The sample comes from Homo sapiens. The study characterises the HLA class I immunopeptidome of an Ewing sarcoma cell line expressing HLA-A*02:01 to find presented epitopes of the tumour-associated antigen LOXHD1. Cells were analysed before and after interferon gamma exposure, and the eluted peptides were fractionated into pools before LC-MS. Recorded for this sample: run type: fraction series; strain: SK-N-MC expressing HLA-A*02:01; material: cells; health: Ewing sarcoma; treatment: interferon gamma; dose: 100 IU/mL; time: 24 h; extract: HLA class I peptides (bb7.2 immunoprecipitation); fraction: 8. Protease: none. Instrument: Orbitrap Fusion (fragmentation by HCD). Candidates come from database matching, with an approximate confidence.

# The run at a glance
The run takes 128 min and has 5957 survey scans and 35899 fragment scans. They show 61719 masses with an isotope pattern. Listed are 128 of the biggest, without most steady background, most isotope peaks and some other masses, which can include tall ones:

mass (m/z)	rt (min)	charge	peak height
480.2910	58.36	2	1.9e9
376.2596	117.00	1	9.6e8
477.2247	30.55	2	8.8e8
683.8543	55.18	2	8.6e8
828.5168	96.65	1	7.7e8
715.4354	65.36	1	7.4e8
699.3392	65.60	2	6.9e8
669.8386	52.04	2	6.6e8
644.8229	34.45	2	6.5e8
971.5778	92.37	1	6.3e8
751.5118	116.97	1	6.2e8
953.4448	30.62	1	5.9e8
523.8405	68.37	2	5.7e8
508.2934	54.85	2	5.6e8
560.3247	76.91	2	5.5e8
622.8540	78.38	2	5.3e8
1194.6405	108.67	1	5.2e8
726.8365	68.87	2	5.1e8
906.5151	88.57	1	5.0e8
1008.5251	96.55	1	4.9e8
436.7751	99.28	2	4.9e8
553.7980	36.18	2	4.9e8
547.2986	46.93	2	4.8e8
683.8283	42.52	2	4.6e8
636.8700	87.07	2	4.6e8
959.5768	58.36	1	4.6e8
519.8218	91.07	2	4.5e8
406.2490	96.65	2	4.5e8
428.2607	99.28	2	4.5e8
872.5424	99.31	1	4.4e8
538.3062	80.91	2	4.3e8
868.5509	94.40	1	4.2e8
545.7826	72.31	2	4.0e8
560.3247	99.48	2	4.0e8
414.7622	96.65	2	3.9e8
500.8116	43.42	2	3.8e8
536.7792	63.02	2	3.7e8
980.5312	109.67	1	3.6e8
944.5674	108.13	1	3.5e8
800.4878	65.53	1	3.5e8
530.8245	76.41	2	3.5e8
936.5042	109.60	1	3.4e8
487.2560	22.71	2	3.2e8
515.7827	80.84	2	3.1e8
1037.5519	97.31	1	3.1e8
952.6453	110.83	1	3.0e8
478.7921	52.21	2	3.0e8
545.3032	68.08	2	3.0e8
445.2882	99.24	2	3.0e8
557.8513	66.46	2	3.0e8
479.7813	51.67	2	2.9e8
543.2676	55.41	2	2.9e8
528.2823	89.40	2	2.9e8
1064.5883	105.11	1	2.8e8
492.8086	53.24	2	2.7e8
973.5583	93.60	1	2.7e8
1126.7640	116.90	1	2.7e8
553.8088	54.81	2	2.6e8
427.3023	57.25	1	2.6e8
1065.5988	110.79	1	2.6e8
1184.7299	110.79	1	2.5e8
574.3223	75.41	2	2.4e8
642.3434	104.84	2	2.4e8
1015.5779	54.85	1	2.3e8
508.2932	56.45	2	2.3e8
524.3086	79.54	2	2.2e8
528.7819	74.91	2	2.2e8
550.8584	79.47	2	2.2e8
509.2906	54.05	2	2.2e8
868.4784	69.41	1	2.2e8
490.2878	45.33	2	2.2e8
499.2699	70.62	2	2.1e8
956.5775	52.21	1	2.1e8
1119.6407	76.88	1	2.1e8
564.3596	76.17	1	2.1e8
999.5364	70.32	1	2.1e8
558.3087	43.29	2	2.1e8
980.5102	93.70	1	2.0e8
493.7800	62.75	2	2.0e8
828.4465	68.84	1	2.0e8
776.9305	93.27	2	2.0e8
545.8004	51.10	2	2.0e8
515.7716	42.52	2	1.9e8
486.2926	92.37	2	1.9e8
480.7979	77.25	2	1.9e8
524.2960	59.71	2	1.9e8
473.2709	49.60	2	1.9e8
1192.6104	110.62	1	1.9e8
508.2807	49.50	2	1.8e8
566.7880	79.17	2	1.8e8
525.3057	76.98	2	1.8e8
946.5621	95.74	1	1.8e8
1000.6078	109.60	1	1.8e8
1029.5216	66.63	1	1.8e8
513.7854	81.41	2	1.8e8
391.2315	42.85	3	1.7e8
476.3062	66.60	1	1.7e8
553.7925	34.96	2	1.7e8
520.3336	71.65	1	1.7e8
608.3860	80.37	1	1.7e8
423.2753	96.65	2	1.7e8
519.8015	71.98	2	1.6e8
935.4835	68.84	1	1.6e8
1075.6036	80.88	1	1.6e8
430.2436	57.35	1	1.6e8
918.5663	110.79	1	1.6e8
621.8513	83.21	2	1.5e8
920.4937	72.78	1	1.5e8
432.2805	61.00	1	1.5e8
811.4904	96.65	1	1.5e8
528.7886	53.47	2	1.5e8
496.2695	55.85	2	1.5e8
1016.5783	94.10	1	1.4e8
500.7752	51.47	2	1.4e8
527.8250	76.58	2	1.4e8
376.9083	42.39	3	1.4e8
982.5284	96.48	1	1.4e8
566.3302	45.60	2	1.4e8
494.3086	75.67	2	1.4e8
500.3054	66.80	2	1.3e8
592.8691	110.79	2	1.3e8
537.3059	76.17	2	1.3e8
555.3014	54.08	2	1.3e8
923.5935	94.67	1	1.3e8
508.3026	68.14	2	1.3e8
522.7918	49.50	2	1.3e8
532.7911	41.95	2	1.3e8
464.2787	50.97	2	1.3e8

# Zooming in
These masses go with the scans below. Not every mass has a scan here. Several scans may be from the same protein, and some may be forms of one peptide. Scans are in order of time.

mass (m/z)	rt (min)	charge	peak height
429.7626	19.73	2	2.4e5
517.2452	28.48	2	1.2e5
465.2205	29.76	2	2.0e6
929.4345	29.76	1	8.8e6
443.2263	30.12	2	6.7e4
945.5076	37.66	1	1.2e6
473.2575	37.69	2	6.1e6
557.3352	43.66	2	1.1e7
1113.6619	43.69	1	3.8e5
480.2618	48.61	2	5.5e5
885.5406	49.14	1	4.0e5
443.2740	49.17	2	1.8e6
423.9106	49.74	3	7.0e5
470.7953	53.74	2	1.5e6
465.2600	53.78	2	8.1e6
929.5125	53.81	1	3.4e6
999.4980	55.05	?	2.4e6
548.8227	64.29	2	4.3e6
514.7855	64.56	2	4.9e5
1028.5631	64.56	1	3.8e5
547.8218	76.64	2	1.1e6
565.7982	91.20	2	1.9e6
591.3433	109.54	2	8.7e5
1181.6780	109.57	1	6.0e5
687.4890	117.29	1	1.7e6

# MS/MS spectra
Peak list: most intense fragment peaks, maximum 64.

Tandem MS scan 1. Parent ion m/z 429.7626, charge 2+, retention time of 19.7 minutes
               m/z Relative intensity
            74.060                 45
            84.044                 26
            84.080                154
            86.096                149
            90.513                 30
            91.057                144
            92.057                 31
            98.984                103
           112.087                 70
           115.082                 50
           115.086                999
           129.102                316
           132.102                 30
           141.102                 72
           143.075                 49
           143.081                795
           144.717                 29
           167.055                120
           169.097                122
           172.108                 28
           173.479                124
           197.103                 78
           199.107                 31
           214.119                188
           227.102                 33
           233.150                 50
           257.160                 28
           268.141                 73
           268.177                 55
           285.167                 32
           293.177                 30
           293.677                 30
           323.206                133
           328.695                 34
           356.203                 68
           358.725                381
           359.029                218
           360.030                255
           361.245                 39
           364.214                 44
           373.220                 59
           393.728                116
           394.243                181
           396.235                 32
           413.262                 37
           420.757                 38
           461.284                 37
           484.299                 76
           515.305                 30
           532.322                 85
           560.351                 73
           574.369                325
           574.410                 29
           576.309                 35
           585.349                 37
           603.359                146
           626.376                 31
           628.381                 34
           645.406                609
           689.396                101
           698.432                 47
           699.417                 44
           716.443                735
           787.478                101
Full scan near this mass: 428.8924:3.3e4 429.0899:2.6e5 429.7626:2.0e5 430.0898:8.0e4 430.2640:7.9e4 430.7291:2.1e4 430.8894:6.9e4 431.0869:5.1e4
Candidate peptides: {"AAAAGRKTL": 0.95}
Source protein: Mitochondrial nucleoid-associated protein 1 (MTNAP1, Q9BSJ5)
Matched peaks: 74.060 -> Imm-T; 84.080 -> Imm-K-NH3; 86.096 -> Imm-L/I; 112.087 -> Imm-R-NH3; 115.086 -> a2; 132.102 -> y1; 143.081 -> b2; 214.119 -> b3; 233.150 -> y2; 285.167 -> int(AGR); 323.206 -> y6++; 356.203 -> int(AAGR); 358.725 -> y7++; 361.245 -> y3; 364.214 -> b8++; 394.243 -> y8++; 413.262 -> int(AGRK); 420.757 -> precursor-H2O++; 574.369 -> y5; 626.376 -> b7; 628.381 -> y6-NH3; 645.406 -> y6; 698.432 -> y7-H2O; 699.417 -> y7-NH3; 716.443 -> y7; 787.478 -> y8

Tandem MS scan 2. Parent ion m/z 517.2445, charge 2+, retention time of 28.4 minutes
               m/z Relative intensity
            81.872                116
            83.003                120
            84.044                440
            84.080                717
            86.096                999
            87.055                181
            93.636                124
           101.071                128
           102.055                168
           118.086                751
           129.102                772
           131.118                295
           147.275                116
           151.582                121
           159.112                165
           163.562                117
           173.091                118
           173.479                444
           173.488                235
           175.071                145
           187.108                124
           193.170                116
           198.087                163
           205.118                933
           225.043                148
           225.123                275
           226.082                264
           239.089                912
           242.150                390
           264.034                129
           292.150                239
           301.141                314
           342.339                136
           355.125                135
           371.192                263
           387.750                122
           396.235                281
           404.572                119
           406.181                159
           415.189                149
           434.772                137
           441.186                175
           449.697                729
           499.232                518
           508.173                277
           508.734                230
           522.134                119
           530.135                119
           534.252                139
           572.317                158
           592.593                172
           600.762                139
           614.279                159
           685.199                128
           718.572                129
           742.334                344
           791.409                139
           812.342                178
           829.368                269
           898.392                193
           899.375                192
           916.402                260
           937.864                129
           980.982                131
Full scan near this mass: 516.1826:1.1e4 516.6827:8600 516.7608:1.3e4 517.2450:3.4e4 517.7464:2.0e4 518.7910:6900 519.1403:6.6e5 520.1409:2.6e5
Candidate peptides: {"LQEENQSSV": 0.99}
Source protein: DNA topoisomerase 2-binding protein 1 (TOPBP1, Q92547)
Matched peaks: 84.044 -> Imm-E-H2O; 86.096 -> Imm-L/I; 87.055 -> Imm-N; 101.071 -> Imm-Q; 102.055 -> Imm-E; 118.086 -> y1; 187.108 -> y2-H2O; 205.118 -> y2; 225.123 -> b2-NH3; 242.150 -> b2; 292.150 -> y3; 371.192 -> b3; 508.734 -> precursor-NH3++; 534.252 -> y5; 614.279 -> b5; 742.334 -> b6; 812.342 -> b7-NH3; 829.368 -> b7; 898.392 -> b8-H2O; 899.375 -> b8-NH3; 916.402 -> b8

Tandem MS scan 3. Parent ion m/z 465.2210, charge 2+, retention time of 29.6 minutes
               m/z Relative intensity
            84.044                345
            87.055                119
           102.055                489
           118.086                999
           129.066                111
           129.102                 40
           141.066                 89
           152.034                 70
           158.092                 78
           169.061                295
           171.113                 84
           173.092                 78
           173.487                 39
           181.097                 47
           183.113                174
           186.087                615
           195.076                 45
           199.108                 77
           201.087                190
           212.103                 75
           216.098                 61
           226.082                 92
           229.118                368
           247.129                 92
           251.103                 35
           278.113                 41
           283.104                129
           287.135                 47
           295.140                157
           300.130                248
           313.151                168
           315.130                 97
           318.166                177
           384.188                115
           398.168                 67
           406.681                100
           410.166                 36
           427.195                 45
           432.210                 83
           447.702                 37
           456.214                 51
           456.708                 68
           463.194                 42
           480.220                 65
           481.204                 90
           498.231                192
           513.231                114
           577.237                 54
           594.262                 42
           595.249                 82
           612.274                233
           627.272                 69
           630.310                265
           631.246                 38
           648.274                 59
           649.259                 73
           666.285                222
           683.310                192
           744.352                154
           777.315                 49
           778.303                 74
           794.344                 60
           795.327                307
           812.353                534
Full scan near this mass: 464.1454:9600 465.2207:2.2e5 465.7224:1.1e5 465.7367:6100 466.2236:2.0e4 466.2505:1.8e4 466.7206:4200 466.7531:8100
Candidate peptides: {"GQNPTNAEV": 0.99}
Source protein: Myosin light chain 4 (MYL4, P12829) (or a close relative)
Matched peaks: 84.044 -> Imm-E-H2O; 87.055 -> Imm-N; 102.055 -> Imm-E; 118.086 -> y1; 158.092 -> a2; 169.061 -> b2-NH3; 171.113 -> int(PT-CO); 173.092 -> int(AE-CO); 181.097 -> int(PT-H2O); 186.087 -> b2; 199.108 -> int(PT); 201.087 -> int(AE); 212.103 -> int(NP); 216.098 -> int(TN); 229.118 -> y2-H2O; 247.129 -> y2; 283.104 -> b3-NH3; 287.135 -> int(TNA); 295.140 -> int(NPT-H2O); 300.130 -> b3; 313.151 -> int(NPT); 315.130 -> int(NAE); 318.166 -> y3; 384.188 -> int(PTNA); 427.195 -> int(NPTN); 432.210 -> y4; 456.214 -> precursor-H2O++; 456.708 -> precursor-NH3++; 480.220 -> b5-H2O; 481.204 -> b5-NH3; 498.231 -> b5; 513.231 -> int(PTNAE); 594.262 -> b6-H2O; 595.249 -> b6-NH3; 612.274 -> b6; 630.310 -> y6; 666.285 -> b7-NH3; 683.310 -> b7; 744.352 -> y7; 794.344 -> b8-H2O; 795.327 -> b8-NH3; 812.353 -> b8

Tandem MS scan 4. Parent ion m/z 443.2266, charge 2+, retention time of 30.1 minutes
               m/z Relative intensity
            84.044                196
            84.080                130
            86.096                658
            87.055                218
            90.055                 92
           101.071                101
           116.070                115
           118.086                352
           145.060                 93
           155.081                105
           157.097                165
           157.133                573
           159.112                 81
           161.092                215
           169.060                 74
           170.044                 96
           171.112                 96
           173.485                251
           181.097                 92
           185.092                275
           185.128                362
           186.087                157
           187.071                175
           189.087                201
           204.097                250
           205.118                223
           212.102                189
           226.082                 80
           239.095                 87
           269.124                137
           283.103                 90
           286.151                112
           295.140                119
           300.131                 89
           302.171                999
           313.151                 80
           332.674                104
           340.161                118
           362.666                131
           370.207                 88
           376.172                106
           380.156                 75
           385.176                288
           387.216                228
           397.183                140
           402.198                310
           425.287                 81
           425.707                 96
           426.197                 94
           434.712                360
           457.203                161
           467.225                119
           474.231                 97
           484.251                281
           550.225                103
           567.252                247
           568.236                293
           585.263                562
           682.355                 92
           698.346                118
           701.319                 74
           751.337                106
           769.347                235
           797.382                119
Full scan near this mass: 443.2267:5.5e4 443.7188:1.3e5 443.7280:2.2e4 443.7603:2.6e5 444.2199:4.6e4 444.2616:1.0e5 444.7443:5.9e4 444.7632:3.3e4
Candidate peptides: {"ALGQNPTNA": 0.99}
Source protein: Myosin light chain 4 (MYL4, P12829) (or a close relative)
Matched peaks: 84.044 -> Imm-Q-NH3; 86.096 -> Imm-L/I; 87.055 -> Imm-N; 90.055 -> y1; 101.071 -> Imm-Q; 157.133 -> a2; 185.128 -> b2; 186.087 -> y2-H2O; 187.071 -> y2-NH3; 204.097 -> y2; 295.140 -> int(NPT-H2O); 300.131 -> int(GQN); 313.151 -> int(NPT); 340.161 -> int(QNP); 370.207 -> b4; 397.183 -> int(GQNP); 402.198 -> y4; 434.712 -> precursor-NH3++; 467.225 -> b5-NH3; 484.251 -> b5; 682.355 -> b7; 701.319 -> y7; 797.382 -> y8-NH3

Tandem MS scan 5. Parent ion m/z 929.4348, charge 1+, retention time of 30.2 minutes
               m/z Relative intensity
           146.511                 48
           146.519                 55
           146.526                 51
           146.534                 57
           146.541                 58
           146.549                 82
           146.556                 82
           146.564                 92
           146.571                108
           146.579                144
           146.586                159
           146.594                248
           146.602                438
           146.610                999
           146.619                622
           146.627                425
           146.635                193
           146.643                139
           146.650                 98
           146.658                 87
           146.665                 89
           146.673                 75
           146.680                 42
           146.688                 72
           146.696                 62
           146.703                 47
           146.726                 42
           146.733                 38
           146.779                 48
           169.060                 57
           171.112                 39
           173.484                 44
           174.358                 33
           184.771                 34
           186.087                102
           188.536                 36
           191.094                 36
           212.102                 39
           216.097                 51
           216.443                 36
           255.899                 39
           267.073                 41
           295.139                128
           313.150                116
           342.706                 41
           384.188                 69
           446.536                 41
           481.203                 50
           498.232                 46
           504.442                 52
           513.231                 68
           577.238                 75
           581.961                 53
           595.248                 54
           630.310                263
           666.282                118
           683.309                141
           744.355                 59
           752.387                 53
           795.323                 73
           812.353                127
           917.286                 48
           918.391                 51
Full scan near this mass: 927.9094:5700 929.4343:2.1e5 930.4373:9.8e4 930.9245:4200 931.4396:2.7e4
The same neutral mass as scan 3, in a different charge state. Recurring here: that scan's b2, b5, b7, b8, y6 and y7.
Candidate peptides: {"GQNPTNAEV": 0.90}
Source protein: Myosin light chain 4 (MYL4, P12829) (or a close relative)
Matched peaks: 186.087 -> b2; 481.203 -> b5-NH3; 498.232 -> b5; 595.248 -> b6-NH3; 630.310 -> y6; 666.282 -> b7-NH3; 683.309 -> b7; 744.355 -> y7; 795.323 -> b8-NH3; 812.353 -> b8

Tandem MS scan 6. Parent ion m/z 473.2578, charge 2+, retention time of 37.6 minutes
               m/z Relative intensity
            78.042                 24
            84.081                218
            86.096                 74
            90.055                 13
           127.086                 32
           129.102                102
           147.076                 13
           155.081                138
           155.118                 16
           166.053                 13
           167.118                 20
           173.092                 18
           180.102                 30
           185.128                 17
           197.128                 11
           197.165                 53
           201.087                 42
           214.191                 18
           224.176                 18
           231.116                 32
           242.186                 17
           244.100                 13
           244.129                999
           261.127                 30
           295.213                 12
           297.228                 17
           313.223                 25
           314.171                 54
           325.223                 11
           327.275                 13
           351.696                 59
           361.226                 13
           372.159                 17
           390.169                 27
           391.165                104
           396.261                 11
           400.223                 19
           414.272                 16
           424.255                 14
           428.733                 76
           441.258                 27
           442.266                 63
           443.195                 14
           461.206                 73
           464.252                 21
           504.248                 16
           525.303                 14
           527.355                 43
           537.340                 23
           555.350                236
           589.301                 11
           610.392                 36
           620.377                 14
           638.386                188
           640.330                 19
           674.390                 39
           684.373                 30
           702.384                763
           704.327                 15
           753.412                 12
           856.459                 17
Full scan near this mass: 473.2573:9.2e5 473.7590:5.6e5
Candidate peptides: {"KIAELM(ox)PGA": 0.99}
Source protein: 26S proteasome regulatory subunit 8 (PSMC5, P62195)
Matched peaks: 84.081 -> Imm-K-NH3; 86.096 -> Imm-L/I; 90.055 -> y1; 127.086 -> int(PG-CO); 147.076 -> y2; 155.081 -> int(PG); 173.092 -> int(AE-CO); 185.128 -> int(IA); 201.087 -> int(AE); 214.191 -> a2; 224.176 -> b2-H2O; 242.186 -> b2; 244.129 -> y3; 261.127 -> int(LM(ox)); 295.213 -> b3-H2O; 313.223 -> b3; 314.171 -> int(IAE); 351.696 -> b6++; 372.159 -> int(ELM(ox)-H2O); 390.169 -> int(ELM(ox)); 391.165 -> y4; 400.223 -> b7++; 414.272 -> a4; 424.255 -> b4-H2O; 428.733 -> b8++; 441.258 -> precursor-CH4SO++; 442.266 -> b4; 461.206 -> int(AELM(ox)); 464.252 -> precursor-H2O++; 504.248 -> y5; 527.355 -> a5; 537.340 -> b5-H2O; 555.350 -> b5; 638.386 -> b6-CH4SO; 640.330 -> y7-CH4SO; 674.390 -> a6; 684.373 -> b6-H2O; 702.384 -> b6; 704.327 -> y7; 753.412 -> y8-CH4SO; 856.459 -> b8

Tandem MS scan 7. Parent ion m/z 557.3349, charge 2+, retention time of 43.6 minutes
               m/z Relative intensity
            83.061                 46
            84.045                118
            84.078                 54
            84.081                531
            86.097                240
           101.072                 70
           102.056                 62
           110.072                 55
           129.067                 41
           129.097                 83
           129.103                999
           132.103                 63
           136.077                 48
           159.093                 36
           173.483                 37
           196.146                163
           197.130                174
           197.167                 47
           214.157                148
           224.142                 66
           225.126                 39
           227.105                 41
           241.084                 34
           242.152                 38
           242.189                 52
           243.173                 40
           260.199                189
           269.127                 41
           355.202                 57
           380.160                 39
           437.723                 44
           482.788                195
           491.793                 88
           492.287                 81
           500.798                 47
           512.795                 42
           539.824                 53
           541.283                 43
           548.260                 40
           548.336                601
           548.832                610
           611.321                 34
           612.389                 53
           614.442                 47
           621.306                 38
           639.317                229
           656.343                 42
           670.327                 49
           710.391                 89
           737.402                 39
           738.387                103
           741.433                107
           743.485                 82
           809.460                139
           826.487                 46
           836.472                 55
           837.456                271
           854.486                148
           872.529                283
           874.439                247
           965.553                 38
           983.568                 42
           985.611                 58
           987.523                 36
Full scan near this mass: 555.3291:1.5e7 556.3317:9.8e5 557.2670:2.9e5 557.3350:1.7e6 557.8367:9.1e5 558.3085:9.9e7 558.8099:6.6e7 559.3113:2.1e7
Candidate peptides: {"QLEERVVKL": 0.99}
Source protein: Structural maintenance of chromosomes protein 4 (SMC4, Q9NTJ3)
Matched peaks: 84.045 -> Imm-E-H2O; 84.081 -> Imm-K-NH3; 86.097 -> Imm-L/I; 101.072 -> a1; 102.056 -> Imm-E; 132.103 -> y1; 214.157 -> a2; 224.142 -> b2-H2O; 225.126 -> b2-NH3; 242.152 -> b2; 242.189 -> y2-H2O; 243.173 -> y2-NH3; 260.199 -> y2; 482.788 -> b8-H2O++; 491.793 -> b8++; 548.336 -> precursor-H2O++; 548.832 -> precursor-NH3++; 614.442 -> y5; 639.317 -> b5-NH3; 656.343 -> b5; 737.402 -> b6-H2O; 738.387 -> b6-NH3; 743.485 -> y6; 826.487 -> a7; 836.472 -> b7-H2O; 837.456 -> b7-NH3; 854.486 -> b7; 872.529 -> y7; 965.553 -> b8-NH3; 985.611 -> y8

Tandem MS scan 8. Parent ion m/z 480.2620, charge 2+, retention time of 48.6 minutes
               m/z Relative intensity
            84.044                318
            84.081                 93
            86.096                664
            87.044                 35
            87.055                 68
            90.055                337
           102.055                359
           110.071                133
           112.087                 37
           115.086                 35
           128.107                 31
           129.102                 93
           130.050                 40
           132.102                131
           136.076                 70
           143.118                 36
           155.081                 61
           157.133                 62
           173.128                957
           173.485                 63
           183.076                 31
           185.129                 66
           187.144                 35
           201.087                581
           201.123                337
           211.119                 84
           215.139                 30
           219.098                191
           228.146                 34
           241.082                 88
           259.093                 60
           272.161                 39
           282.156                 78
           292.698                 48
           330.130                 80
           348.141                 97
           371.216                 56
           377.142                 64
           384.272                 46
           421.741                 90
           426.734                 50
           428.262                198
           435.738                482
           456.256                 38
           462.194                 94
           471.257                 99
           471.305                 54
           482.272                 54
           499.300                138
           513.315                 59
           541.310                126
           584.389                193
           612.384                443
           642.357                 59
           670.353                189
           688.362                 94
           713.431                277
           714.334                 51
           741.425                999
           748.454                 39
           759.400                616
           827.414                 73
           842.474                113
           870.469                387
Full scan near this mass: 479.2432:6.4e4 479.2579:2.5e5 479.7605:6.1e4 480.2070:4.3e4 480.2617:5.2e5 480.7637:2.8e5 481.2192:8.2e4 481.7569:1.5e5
Candidate peptides: {"SLARALEEA": 0.99}
Source protein: Myosin-9 (MYH9, P35579) (or a close relative)
Matched peaks: 84.044 -> Imm-E-H2O; 86.096 -> Imm-L/I; 90.055 -> y1; 102.055 -> Imm-E; 112.087 -> Imm-R-NH3; 157.133 -> int(LA-CO); 173.128 -> a2; 185.129 -> int(LA); 201.087 -> y2-H2O; 201.123 -> b2; 219.098 -> y2; 228.146 -> int(AR); 241.082 -> int(EE-H2O); 259.093 -> int(EE); 272.161 -> b3; 330.130 -> y3-H2O; 348.141 -> y3; 371.216 -> b7++; 426.734 -> b8-H2O++; 428.262 -> b4; 435.738 -> b8++; 471.257 -> precursor-H2O++; 471.305 -> a5; 482.272 -> b5-NH3; 499.300 -> b5; 584.389 -> a6; 612.384 -> b6; 670.353 -> y6-H2O; 688.362 -> y6; 713.431 -> a7; 741.425 -> b7; 759.400 -> y7; 842.474 -> a8; 870.469 -> b8

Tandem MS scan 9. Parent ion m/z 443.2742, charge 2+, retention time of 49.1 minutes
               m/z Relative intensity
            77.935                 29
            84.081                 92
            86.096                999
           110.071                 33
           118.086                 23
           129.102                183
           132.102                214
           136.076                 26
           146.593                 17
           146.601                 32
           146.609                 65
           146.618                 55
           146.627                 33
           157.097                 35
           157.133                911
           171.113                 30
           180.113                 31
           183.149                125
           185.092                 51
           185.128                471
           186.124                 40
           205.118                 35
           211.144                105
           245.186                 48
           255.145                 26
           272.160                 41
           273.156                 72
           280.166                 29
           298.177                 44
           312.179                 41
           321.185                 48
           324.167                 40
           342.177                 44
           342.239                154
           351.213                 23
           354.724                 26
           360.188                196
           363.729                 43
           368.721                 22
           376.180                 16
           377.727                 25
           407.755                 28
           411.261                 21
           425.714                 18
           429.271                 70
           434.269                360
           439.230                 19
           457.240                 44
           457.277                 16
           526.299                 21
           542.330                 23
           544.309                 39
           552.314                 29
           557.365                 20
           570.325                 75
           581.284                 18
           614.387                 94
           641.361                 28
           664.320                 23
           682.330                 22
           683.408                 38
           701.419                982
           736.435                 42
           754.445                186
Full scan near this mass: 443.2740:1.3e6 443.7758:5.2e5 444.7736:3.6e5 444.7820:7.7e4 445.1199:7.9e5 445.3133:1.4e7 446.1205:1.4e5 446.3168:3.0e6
Candidate peptides: {"ALSGKSPLL": 0.99}
Source protein: Guanine nucleotide exchange factor C9orf72 (C9orf72, Q96LT7)
Matched peaks: 84.081 -> Imm-K-NH3; 86.096 -> Imm-L/I; 132.102 -> y1; 157.097 -> int(SP-CO); 157.133 -> a2; 183.149 -> int(PL-CO); 185.092 -> int(SP); 185.128 -> b2; 186.124 -> int(GK); 211.144 -> int(PL); 245.186 -> y2; 255.145 -> int(SGK-H2O); 272.160 -> b3; 273.156 -> int(SGK); 280.166 -> int(SPL-H2O); 298.177 -> int(SPL); 312.179 -> b7-H2O++; 321.185 -> b7++; 342.239 -> y3; 351.213 -> y7++; 360.188 -> int(SGKS); 368.721 -> b8-H2O++; 377.727 -> b8++; 407.755 -> y8++; 411.261 -> y4-H2O; 429.271 -> y4; 434.269 -> precursor-H2O++; 457.277 -> b5; 526.299 -> b6-H2O; 544.309 -> b6; 557.365 -> y5; 614.387 -> y6; 641.361 -> b7; 683.408 -> y7-H2O; 701.419 -> y7; 736.435 -> b8-H2O; 754.445 -> b8

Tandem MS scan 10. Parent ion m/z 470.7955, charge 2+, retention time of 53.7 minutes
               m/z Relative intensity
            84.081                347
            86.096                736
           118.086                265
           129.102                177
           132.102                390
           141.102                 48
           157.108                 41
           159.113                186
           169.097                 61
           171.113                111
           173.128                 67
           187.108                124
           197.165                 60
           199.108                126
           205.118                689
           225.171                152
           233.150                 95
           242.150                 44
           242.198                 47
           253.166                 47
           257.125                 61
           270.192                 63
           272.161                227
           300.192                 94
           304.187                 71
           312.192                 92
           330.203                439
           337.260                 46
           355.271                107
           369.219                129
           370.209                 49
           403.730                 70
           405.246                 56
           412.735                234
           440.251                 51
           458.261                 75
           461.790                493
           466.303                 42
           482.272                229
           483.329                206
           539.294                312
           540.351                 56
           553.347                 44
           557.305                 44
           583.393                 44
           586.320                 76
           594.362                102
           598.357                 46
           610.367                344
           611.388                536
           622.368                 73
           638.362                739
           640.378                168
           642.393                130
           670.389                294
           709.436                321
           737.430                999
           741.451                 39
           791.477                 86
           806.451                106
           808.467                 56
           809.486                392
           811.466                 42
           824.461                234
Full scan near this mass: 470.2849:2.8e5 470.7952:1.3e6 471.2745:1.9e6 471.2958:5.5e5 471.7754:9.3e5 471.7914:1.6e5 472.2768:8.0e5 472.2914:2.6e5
Candidate peptides: {"KLIQGAPTI": 0.99}
Source protein: Insulin-like growth factor-binding protein 2 (IGFBP2, P18065)
Matched peaks: 84.081 -> Imm-K-NH3; 86.096 -> Imm-L/I; 132.102 -> y1; 233.150 -> y2; 257.125 -> int(QGA); 312.192 -> y3-H2O; 330.203 -> y3; 337.260 -> b3-H2O; 355.271 -> b3; 370.209 -> int(IQGA); 405.246 -> b8++; 440.251 -> y5-H2O; 458.261 -> y5; 461.790 -> precursor-H2O++; 466.303 -> b4-NH3; 483.329 -> b4; 540.351 -> b5; 583.393 -> a6; 586.320 -> y6; 594.362 -> b6-NH3; 611.388 -> b6; 791.477 -> b8-H2O; 809.486 -> b8
Apparently also in the isolation window: RLSPVSPAL (2+), giving 270.192 -> b2; 300.192 -> y3; 553.347 -> b5; 640.378 -> b6; 737.430 -> b7; 808.467 -> b8

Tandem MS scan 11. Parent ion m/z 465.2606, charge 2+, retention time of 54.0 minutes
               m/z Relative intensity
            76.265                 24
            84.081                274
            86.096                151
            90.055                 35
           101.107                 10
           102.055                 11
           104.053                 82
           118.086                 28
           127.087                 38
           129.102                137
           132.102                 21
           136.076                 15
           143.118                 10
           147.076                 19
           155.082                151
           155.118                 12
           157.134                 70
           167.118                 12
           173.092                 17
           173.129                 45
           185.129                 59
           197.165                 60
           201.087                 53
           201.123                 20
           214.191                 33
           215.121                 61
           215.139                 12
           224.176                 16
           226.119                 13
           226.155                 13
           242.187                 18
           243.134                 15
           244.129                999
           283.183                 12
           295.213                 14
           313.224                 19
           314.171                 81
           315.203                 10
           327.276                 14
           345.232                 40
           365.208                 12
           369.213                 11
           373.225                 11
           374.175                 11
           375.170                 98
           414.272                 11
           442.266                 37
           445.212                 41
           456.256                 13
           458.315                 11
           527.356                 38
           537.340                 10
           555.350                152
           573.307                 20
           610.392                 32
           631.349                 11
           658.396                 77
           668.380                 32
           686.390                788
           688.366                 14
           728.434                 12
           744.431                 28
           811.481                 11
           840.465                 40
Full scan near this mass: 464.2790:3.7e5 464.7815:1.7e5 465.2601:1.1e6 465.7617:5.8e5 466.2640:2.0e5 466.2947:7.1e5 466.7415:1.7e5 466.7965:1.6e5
Compared with scan 6, the neutral mass is about 15.99 Da lighter. The peaks in common include that scan's b2, b3, b4, b5, y1, y2 and y3. Shifted by that mass: scan 6's b6 to 686.390, b8 to 840.465, y4 to 375.170.
Candidate peptides: {"KIAELMPGA": 0.99}
Source protein: 26S proteasome regulatory subunit 8 (PSMC5, P62195)
Matched peaks: 84.081 -> Imm-K-NH3; 86.096 -> Imm-L/I; 90.055 -> y1; 101.107 -> a1; 102.055 -> Imm-E; 104.053 -> Imm-M; 127.087 -> int(PG-CO); 147.076 -> y2; 155.082 -> int(PG); 157.134 -> int(IA-CO); 173.092 -> int(AE-CO); 185.129 -> int(IA); 201.087 -> int(AE); 214.191 -> a2; 215.139 -> int(EL-CO); 224.176 -> b2-H2O; 226.119 -> y3-H2O; 242.187 -> b2; 243.134 -> int(EL); 244.129 -> y3; 295.213 -> b3-H2O; 313.224 -> b3; 314.171 -> int(IAE); 374.175 -> int(ELM); 375.170 -> y4; 414.272 -> a4; 442.266 -> b4; 445.212 -> int(AELM); 456.256 -> precursor-H2O++; 527.356 -> a5; 537.340 -> b5-H2O; 555.350 -> b5; 658.396 -> a6; 668.380 -> b6-H2O; 686.390 -> b6; 840.465 -> b8

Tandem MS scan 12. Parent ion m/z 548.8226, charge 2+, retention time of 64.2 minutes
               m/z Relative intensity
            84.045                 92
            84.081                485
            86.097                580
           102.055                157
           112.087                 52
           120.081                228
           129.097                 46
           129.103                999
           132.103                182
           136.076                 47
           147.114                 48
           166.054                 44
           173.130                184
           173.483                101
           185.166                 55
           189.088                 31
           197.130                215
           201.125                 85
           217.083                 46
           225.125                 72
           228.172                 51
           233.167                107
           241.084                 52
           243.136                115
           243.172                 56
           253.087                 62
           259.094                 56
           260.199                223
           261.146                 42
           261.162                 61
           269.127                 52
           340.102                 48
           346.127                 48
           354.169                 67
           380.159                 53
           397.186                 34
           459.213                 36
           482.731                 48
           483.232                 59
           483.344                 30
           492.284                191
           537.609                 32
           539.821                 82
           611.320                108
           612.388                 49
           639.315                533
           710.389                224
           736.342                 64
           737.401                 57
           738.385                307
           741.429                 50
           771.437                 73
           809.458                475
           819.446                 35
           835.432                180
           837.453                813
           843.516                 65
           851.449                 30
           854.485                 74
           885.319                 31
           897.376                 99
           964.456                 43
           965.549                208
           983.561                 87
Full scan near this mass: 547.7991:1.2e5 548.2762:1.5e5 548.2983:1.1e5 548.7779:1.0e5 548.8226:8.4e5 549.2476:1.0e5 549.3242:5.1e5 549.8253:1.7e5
Relative to scan 7, this peptide measures about 17.02 Da lighter. The peaks in common include scan 7's y1 and y2. Moved by the same mass: scan 7's b2 to 225.125, b5 to 639.315, b7 to 837.453.
Candidate peptides: {"(pyro)-QLEERVVKL": 0.99}
Source protein: Structural maintenance of chromosomes protein 4 (SMC4, Q9NTJ3)
Matched peaks: 84.045 -> a1; 84.081 -> Imm-K-NH3; 86.097 -> Imm-L/I; 102.055 -> Imm-E; 112.087 -> Imm-R-NH3; 132.103 -> y1; 197.130 -> a2; 225.125 -> b2; 243.172 -> y2-NH3; 260.199 -> y2; 354.169 -> b3; 483.344 -> int(RVVK); 539.821 -> precursor-H2O++; 611.320 -> a5; 639.315 -> b5; 710.389 -> a6; 738.385 -> b6; 809.458 -> a7; 819.446 -> b7-H2O; 837.453 -> b7; 965.549 -> b8

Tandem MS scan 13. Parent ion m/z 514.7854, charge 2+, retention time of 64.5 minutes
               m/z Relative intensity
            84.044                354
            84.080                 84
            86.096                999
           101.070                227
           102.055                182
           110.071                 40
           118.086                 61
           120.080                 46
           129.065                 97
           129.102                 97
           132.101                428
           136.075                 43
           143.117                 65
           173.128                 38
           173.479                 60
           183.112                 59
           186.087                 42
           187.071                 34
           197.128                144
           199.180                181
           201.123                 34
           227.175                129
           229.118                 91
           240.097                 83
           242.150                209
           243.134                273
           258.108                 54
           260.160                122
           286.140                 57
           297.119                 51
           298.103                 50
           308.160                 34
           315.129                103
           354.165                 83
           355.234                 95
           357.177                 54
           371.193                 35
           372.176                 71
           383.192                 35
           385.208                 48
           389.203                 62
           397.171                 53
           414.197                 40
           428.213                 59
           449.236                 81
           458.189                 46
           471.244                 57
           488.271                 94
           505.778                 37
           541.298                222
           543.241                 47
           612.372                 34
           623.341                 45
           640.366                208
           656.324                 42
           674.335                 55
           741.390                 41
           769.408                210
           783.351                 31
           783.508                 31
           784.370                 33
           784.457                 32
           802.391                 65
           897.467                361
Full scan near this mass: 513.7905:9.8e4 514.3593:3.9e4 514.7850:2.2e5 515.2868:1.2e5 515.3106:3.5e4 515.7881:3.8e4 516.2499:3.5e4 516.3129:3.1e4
Candidate peptides: {"ILQGEVEQI": 0.95}
Source protein: Structural maintenance of chromosomes protein 4 (SMC4, Q9NTJ3)
Matched peaks: 84.044 -> Imm-E-H2O; 86.096 -> Imm-L/I; 101.070 -> Imm-Q; 102.055 -> Imm-E; 132.101 -> y1; 186.087 -> int(QG); 187.071 -> int(GE); 199.180 -> a2; 201.123 -> int(EV-CO); 227.175 -> b2; 229.118 -> int(EV); 240.097 -> int(EQ-H2O); 242.150 -> y2-H2O; 243.134 -> y2-NH3; 258.108 -> int(EQ); 260.160 -> y2; 286.140 -> int(GEV); 297.119 -> int(QGE-H2O); 315.129 -> int(QGE); 355.234 -> b3; 357.177 -> int(VEQ); 371.193 -> y3-H2O; 372.176 -> y3-NH3; 389.203 -> y3; 414.197 -> int(QGEV); 428.213 -> int(LQGE); 471.244 -> y4-NH3; 488.271 -> y4; 505.778 -> precursor-H2O++; 541.298 -> b5; 612.372 -> a6; 623.341 -> b6-NH3; 640.366 -> b6; 656.324 -> y6-H2O; 674.335 -> y6; 769.408 -> b7; 802.391 -> y7; 897.467 -> b8

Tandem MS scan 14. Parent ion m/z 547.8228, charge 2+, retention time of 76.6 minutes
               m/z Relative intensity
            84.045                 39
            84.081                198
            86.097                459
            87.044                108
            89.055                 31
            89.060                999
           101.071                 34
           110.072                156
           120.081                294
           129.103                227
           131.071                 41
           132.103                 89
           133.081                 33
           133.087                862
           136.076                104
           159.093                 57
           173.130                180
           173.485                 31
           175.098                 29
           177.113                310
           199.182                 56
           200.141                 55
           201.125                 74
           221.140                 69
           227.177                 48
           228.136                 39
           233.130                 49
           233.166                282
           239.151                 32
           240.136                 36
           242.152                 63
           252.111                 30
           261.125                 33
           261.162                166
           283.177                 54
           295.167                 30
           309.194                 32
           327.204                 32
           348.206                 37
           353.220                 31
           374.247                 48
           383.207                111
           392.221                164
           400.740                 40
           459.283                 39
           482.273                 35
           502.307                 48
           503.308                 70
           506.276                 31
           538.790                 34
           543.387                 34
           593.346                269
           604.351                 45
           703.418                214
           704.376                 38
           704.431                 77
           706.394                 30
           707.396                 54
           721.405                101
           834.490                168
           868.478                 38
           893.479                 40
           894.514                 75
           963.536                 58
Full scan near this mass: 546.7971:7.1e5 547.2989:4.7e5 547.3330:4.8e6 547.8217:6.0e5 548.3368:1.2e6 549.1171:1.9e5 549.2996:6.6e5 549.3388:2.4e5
Candidate peptides: {"FILQPIHNL": 0.90}
Source protein: Catechol O-methyltransferase (COMT, P21964)
Matched peaks: 84.045 -> Imm-Q-NH3; 86.097 -> Imm-L/I; 101.071 -> Imm-Q; 110.072 -> Imm-H; 120.081 -> Imm-F; 132.103 -> y1; 228.136 -> y2-H2O; 233.166 -> a2; 240.136 -> y4-NH3++; 261.162 -> b2; 348.206 -> int(PIH); 374.247 -> b3; 383.207 -> y3; 482.273 -> b8++; 502.307 -> b4; 593.346 -> y5; 704.376 -> y6-NH3; 721.405 -> y6; 834.490 -> y7

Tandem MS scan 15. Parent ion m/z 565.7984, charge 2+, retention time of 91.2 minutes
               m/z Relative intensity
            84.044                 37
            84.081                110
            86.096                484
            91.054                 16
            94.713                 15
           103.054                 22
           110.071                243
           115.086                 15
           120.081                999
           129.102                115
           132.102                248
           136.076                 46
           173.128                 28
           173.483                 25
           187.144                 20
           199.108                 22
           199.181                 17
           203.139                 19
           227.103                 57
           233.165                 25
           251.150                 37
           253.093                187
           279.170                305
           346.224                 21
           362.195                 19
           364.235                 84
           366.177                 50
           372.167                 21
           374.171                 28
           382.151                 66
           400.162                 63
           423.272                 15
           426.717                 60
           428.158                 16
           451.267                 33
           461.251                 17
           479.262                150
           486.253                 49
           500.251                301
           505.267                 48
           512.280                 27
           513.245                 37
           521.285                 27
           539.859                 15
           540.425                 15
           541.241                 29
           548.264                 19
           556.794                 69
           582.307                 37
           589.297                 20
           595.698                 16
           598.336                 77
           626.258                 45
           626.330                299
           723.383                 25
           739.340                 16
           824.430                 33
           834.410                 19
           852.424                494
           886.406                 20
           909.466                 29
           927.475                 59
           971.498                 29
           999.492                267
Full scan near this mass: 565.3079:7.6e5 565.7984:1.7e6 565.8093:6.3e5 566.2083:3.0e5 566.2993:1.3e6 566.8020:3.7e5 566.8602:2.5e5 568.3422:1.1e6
Candidate peptides: {"LLHDFPEFL": 0.99}
Source protein: CCR4-NOT transcription complex subunit 1 (CNOT1, A5YKK6)
Matched peaks: 84.044 -> Imm-E-H2O; 86.096 -> Imm-L/I; 110.071 -> Imm-H; 120.081 -> Imm-F; 132.102 -> y1; 199.108 -> int(PE-CO); 199.181 -> a2; 227.103 -> int(PE); 251.150 -> int(LH); 253.093 -> int(HD); 279.170 -> y2; 346.224 -> b3-H2O; 362.195 -> b6++; 364.235 -> b3; 366.177 -> int(LHD); 374.171 -> int(FPE); 400.162 -> int(HDF); 426.717 -> b7++; 451.267 -> a4; 461.251 -> b4-H2O; 479.262 -> b4; 500.251 -> b8++; 505.267 -> y4; 513.245 -> int(LHDF); 556.794 -> precursor-H2O++; 598.336 -> a5; 626.330 -> b5; 723.383 -> b6; 824.430 -> a7; 834.410 -> b7-H2O; 852.424 -> b7; 886.406 -> y7-H2O; 971.498 -> a8; 999.492 -> b8

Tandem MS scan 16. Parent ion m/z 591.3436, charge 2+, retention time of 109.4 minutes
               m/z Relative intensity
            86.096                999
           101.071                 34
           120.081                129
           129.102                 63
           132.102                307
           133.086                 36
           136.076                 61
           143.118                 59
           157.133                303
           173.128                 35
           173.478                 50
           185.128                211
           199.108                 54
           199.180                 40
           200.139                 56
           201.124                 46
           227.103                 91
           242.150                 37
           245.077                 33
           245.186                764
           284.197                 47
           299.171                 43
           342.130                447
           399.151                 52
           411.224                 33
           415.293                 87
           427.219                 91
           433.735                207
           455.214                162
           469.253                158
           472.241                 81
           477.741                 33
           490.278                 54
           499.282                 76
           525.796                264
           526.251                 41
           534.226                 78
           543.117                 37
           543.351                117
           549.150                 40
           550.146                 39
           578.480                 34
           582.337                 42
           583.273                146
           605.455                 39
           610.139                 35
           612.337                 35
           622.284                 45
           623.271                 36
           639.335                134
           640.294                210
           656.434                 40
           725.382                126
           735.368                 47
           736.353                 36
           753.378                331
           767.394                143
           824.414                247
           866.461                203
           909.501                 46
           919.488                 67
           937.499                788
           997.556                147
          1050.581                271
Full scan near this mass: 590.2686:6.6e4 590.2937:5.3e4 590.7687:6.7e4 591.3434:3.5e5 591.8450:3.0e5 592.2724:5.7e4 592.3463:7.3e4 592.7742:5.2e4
Candidate peptides: {"ALPEDLQGILL": 0.99}
Source protein: Protein DENND6A (DENND6A, Q8IWF6)
Matched peaks: 86.096 -> Imm-L/I; 101.071 -> Imm-Q; 132.102 -> y1; 157.133 -> a2; 185.128 -> b2; 199.108 -> int(PE-CO); 227.103 -> int(PE); 242.150 -> int(LQ); 245.077 -> int(ED); 245.186 -> y2; 284.197 -> int(GIL); 299.171 -> int(LQG); 342.130 -> int(PED); 411.224 -> b4; 415.293 -> y4; 455.214 -> int(LPED); 526.251 -> b5; 543.351 -> y5; 582.337 -> precursor-H2O++; 583.273 -> int(PEDLQ); 639.335 -> b6; 640.294 -> int(PEDLQG); 656.434 -> y6; 767.394 -> b7; 824.414 -> b8; 909.501 -> a9; 919.488 -> b9-H2O; 937.499 -> b9; 997.556 -> y9; 1050.581 -> b10

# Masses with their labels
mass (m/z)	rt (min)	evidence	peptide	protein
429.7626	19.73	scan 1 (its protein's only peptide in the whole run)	AAAAGRKTL	MTNAP1 (rests on one peptide)
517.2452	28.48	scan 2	LQEENQSSV	TOPBP1
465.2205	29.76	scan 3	GQNPTNAEV	MYL4 (or a close relative)
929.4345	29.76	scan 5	GQNPTNAEV	MYL4 (or a close relative)
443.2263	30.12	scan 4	ALGQNPTNA	MYL4 (or a close relative)
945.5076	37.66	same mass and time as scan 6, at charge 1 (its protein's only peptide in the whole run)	KIAELM(ox)PGA	PSMC5 (rests on one peptide)
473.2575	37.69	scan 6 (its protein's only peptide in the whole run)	KIAELM(ox)PGA	PSMC5 (rests on one peptide)
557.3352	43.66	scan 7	QLEERVVKL	SMC4
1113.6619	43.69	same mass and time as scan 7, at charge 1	QLEERVVKL	SMC4
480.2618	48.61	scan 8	SLARALEEA	MYH9 (or a close relative)
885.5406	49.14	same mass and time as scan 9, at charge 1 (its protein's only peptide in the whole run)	ALSGKSPLL	C9orf72 (rests on one peptide)
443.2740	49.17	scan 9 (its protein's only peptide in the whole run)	ALSGKSPLL	C9orf72 (rests on one peptide)
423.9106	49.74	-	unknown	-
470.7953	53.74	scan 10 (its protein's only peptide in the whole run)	KLIQGAPTI	IGFBP2 (rests on one peptide)
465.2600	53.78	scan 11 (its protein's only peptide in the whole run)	KIAELMPGA	PSMC5 (rests on one peptide)
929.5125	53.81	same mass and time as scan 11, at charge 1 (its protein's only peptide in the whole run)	KIAELMPGA	PSMC5 (rests on one peptide)
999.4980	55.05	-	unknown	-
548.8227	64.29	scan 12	(pyro)-QLEERVVKL	SMC4
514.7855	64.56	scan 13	ILQGEVEQI	SMC4
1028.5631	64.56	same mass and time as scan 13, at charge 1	ILQGEVEQI	SMC4
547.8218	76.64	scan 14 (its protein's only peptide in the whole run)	FILQPIHNL	COMT (rests on one peptide)
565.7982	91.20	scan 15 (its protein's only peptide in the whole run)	LLHDFPEFL	CNOT1 (rests on one peptide)
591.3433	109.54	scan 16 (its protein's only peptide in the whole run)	ALPEDLQGILL	DENND6A (rests on one peptide)
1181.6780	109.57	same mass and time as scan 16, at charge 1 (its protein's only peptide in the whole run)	ALPEDLQGILL	DENND6A (rests on one peptide)
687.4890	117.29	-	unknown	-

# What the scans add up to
- Scans 3, 4 and 5: 2 peptides of Myosin light chain 4 (MYL4, P12829). These scans cover residues 84-94 of its 197 residues. Each could also come from a close relative.
- Scans 7, 12 and 13: 2 peptides of Structural maintenance of chromosomes protein 4 (SMC4, Q9NTJ3). These scans cover residues 227-235 and 799-807 of its 1288 residues.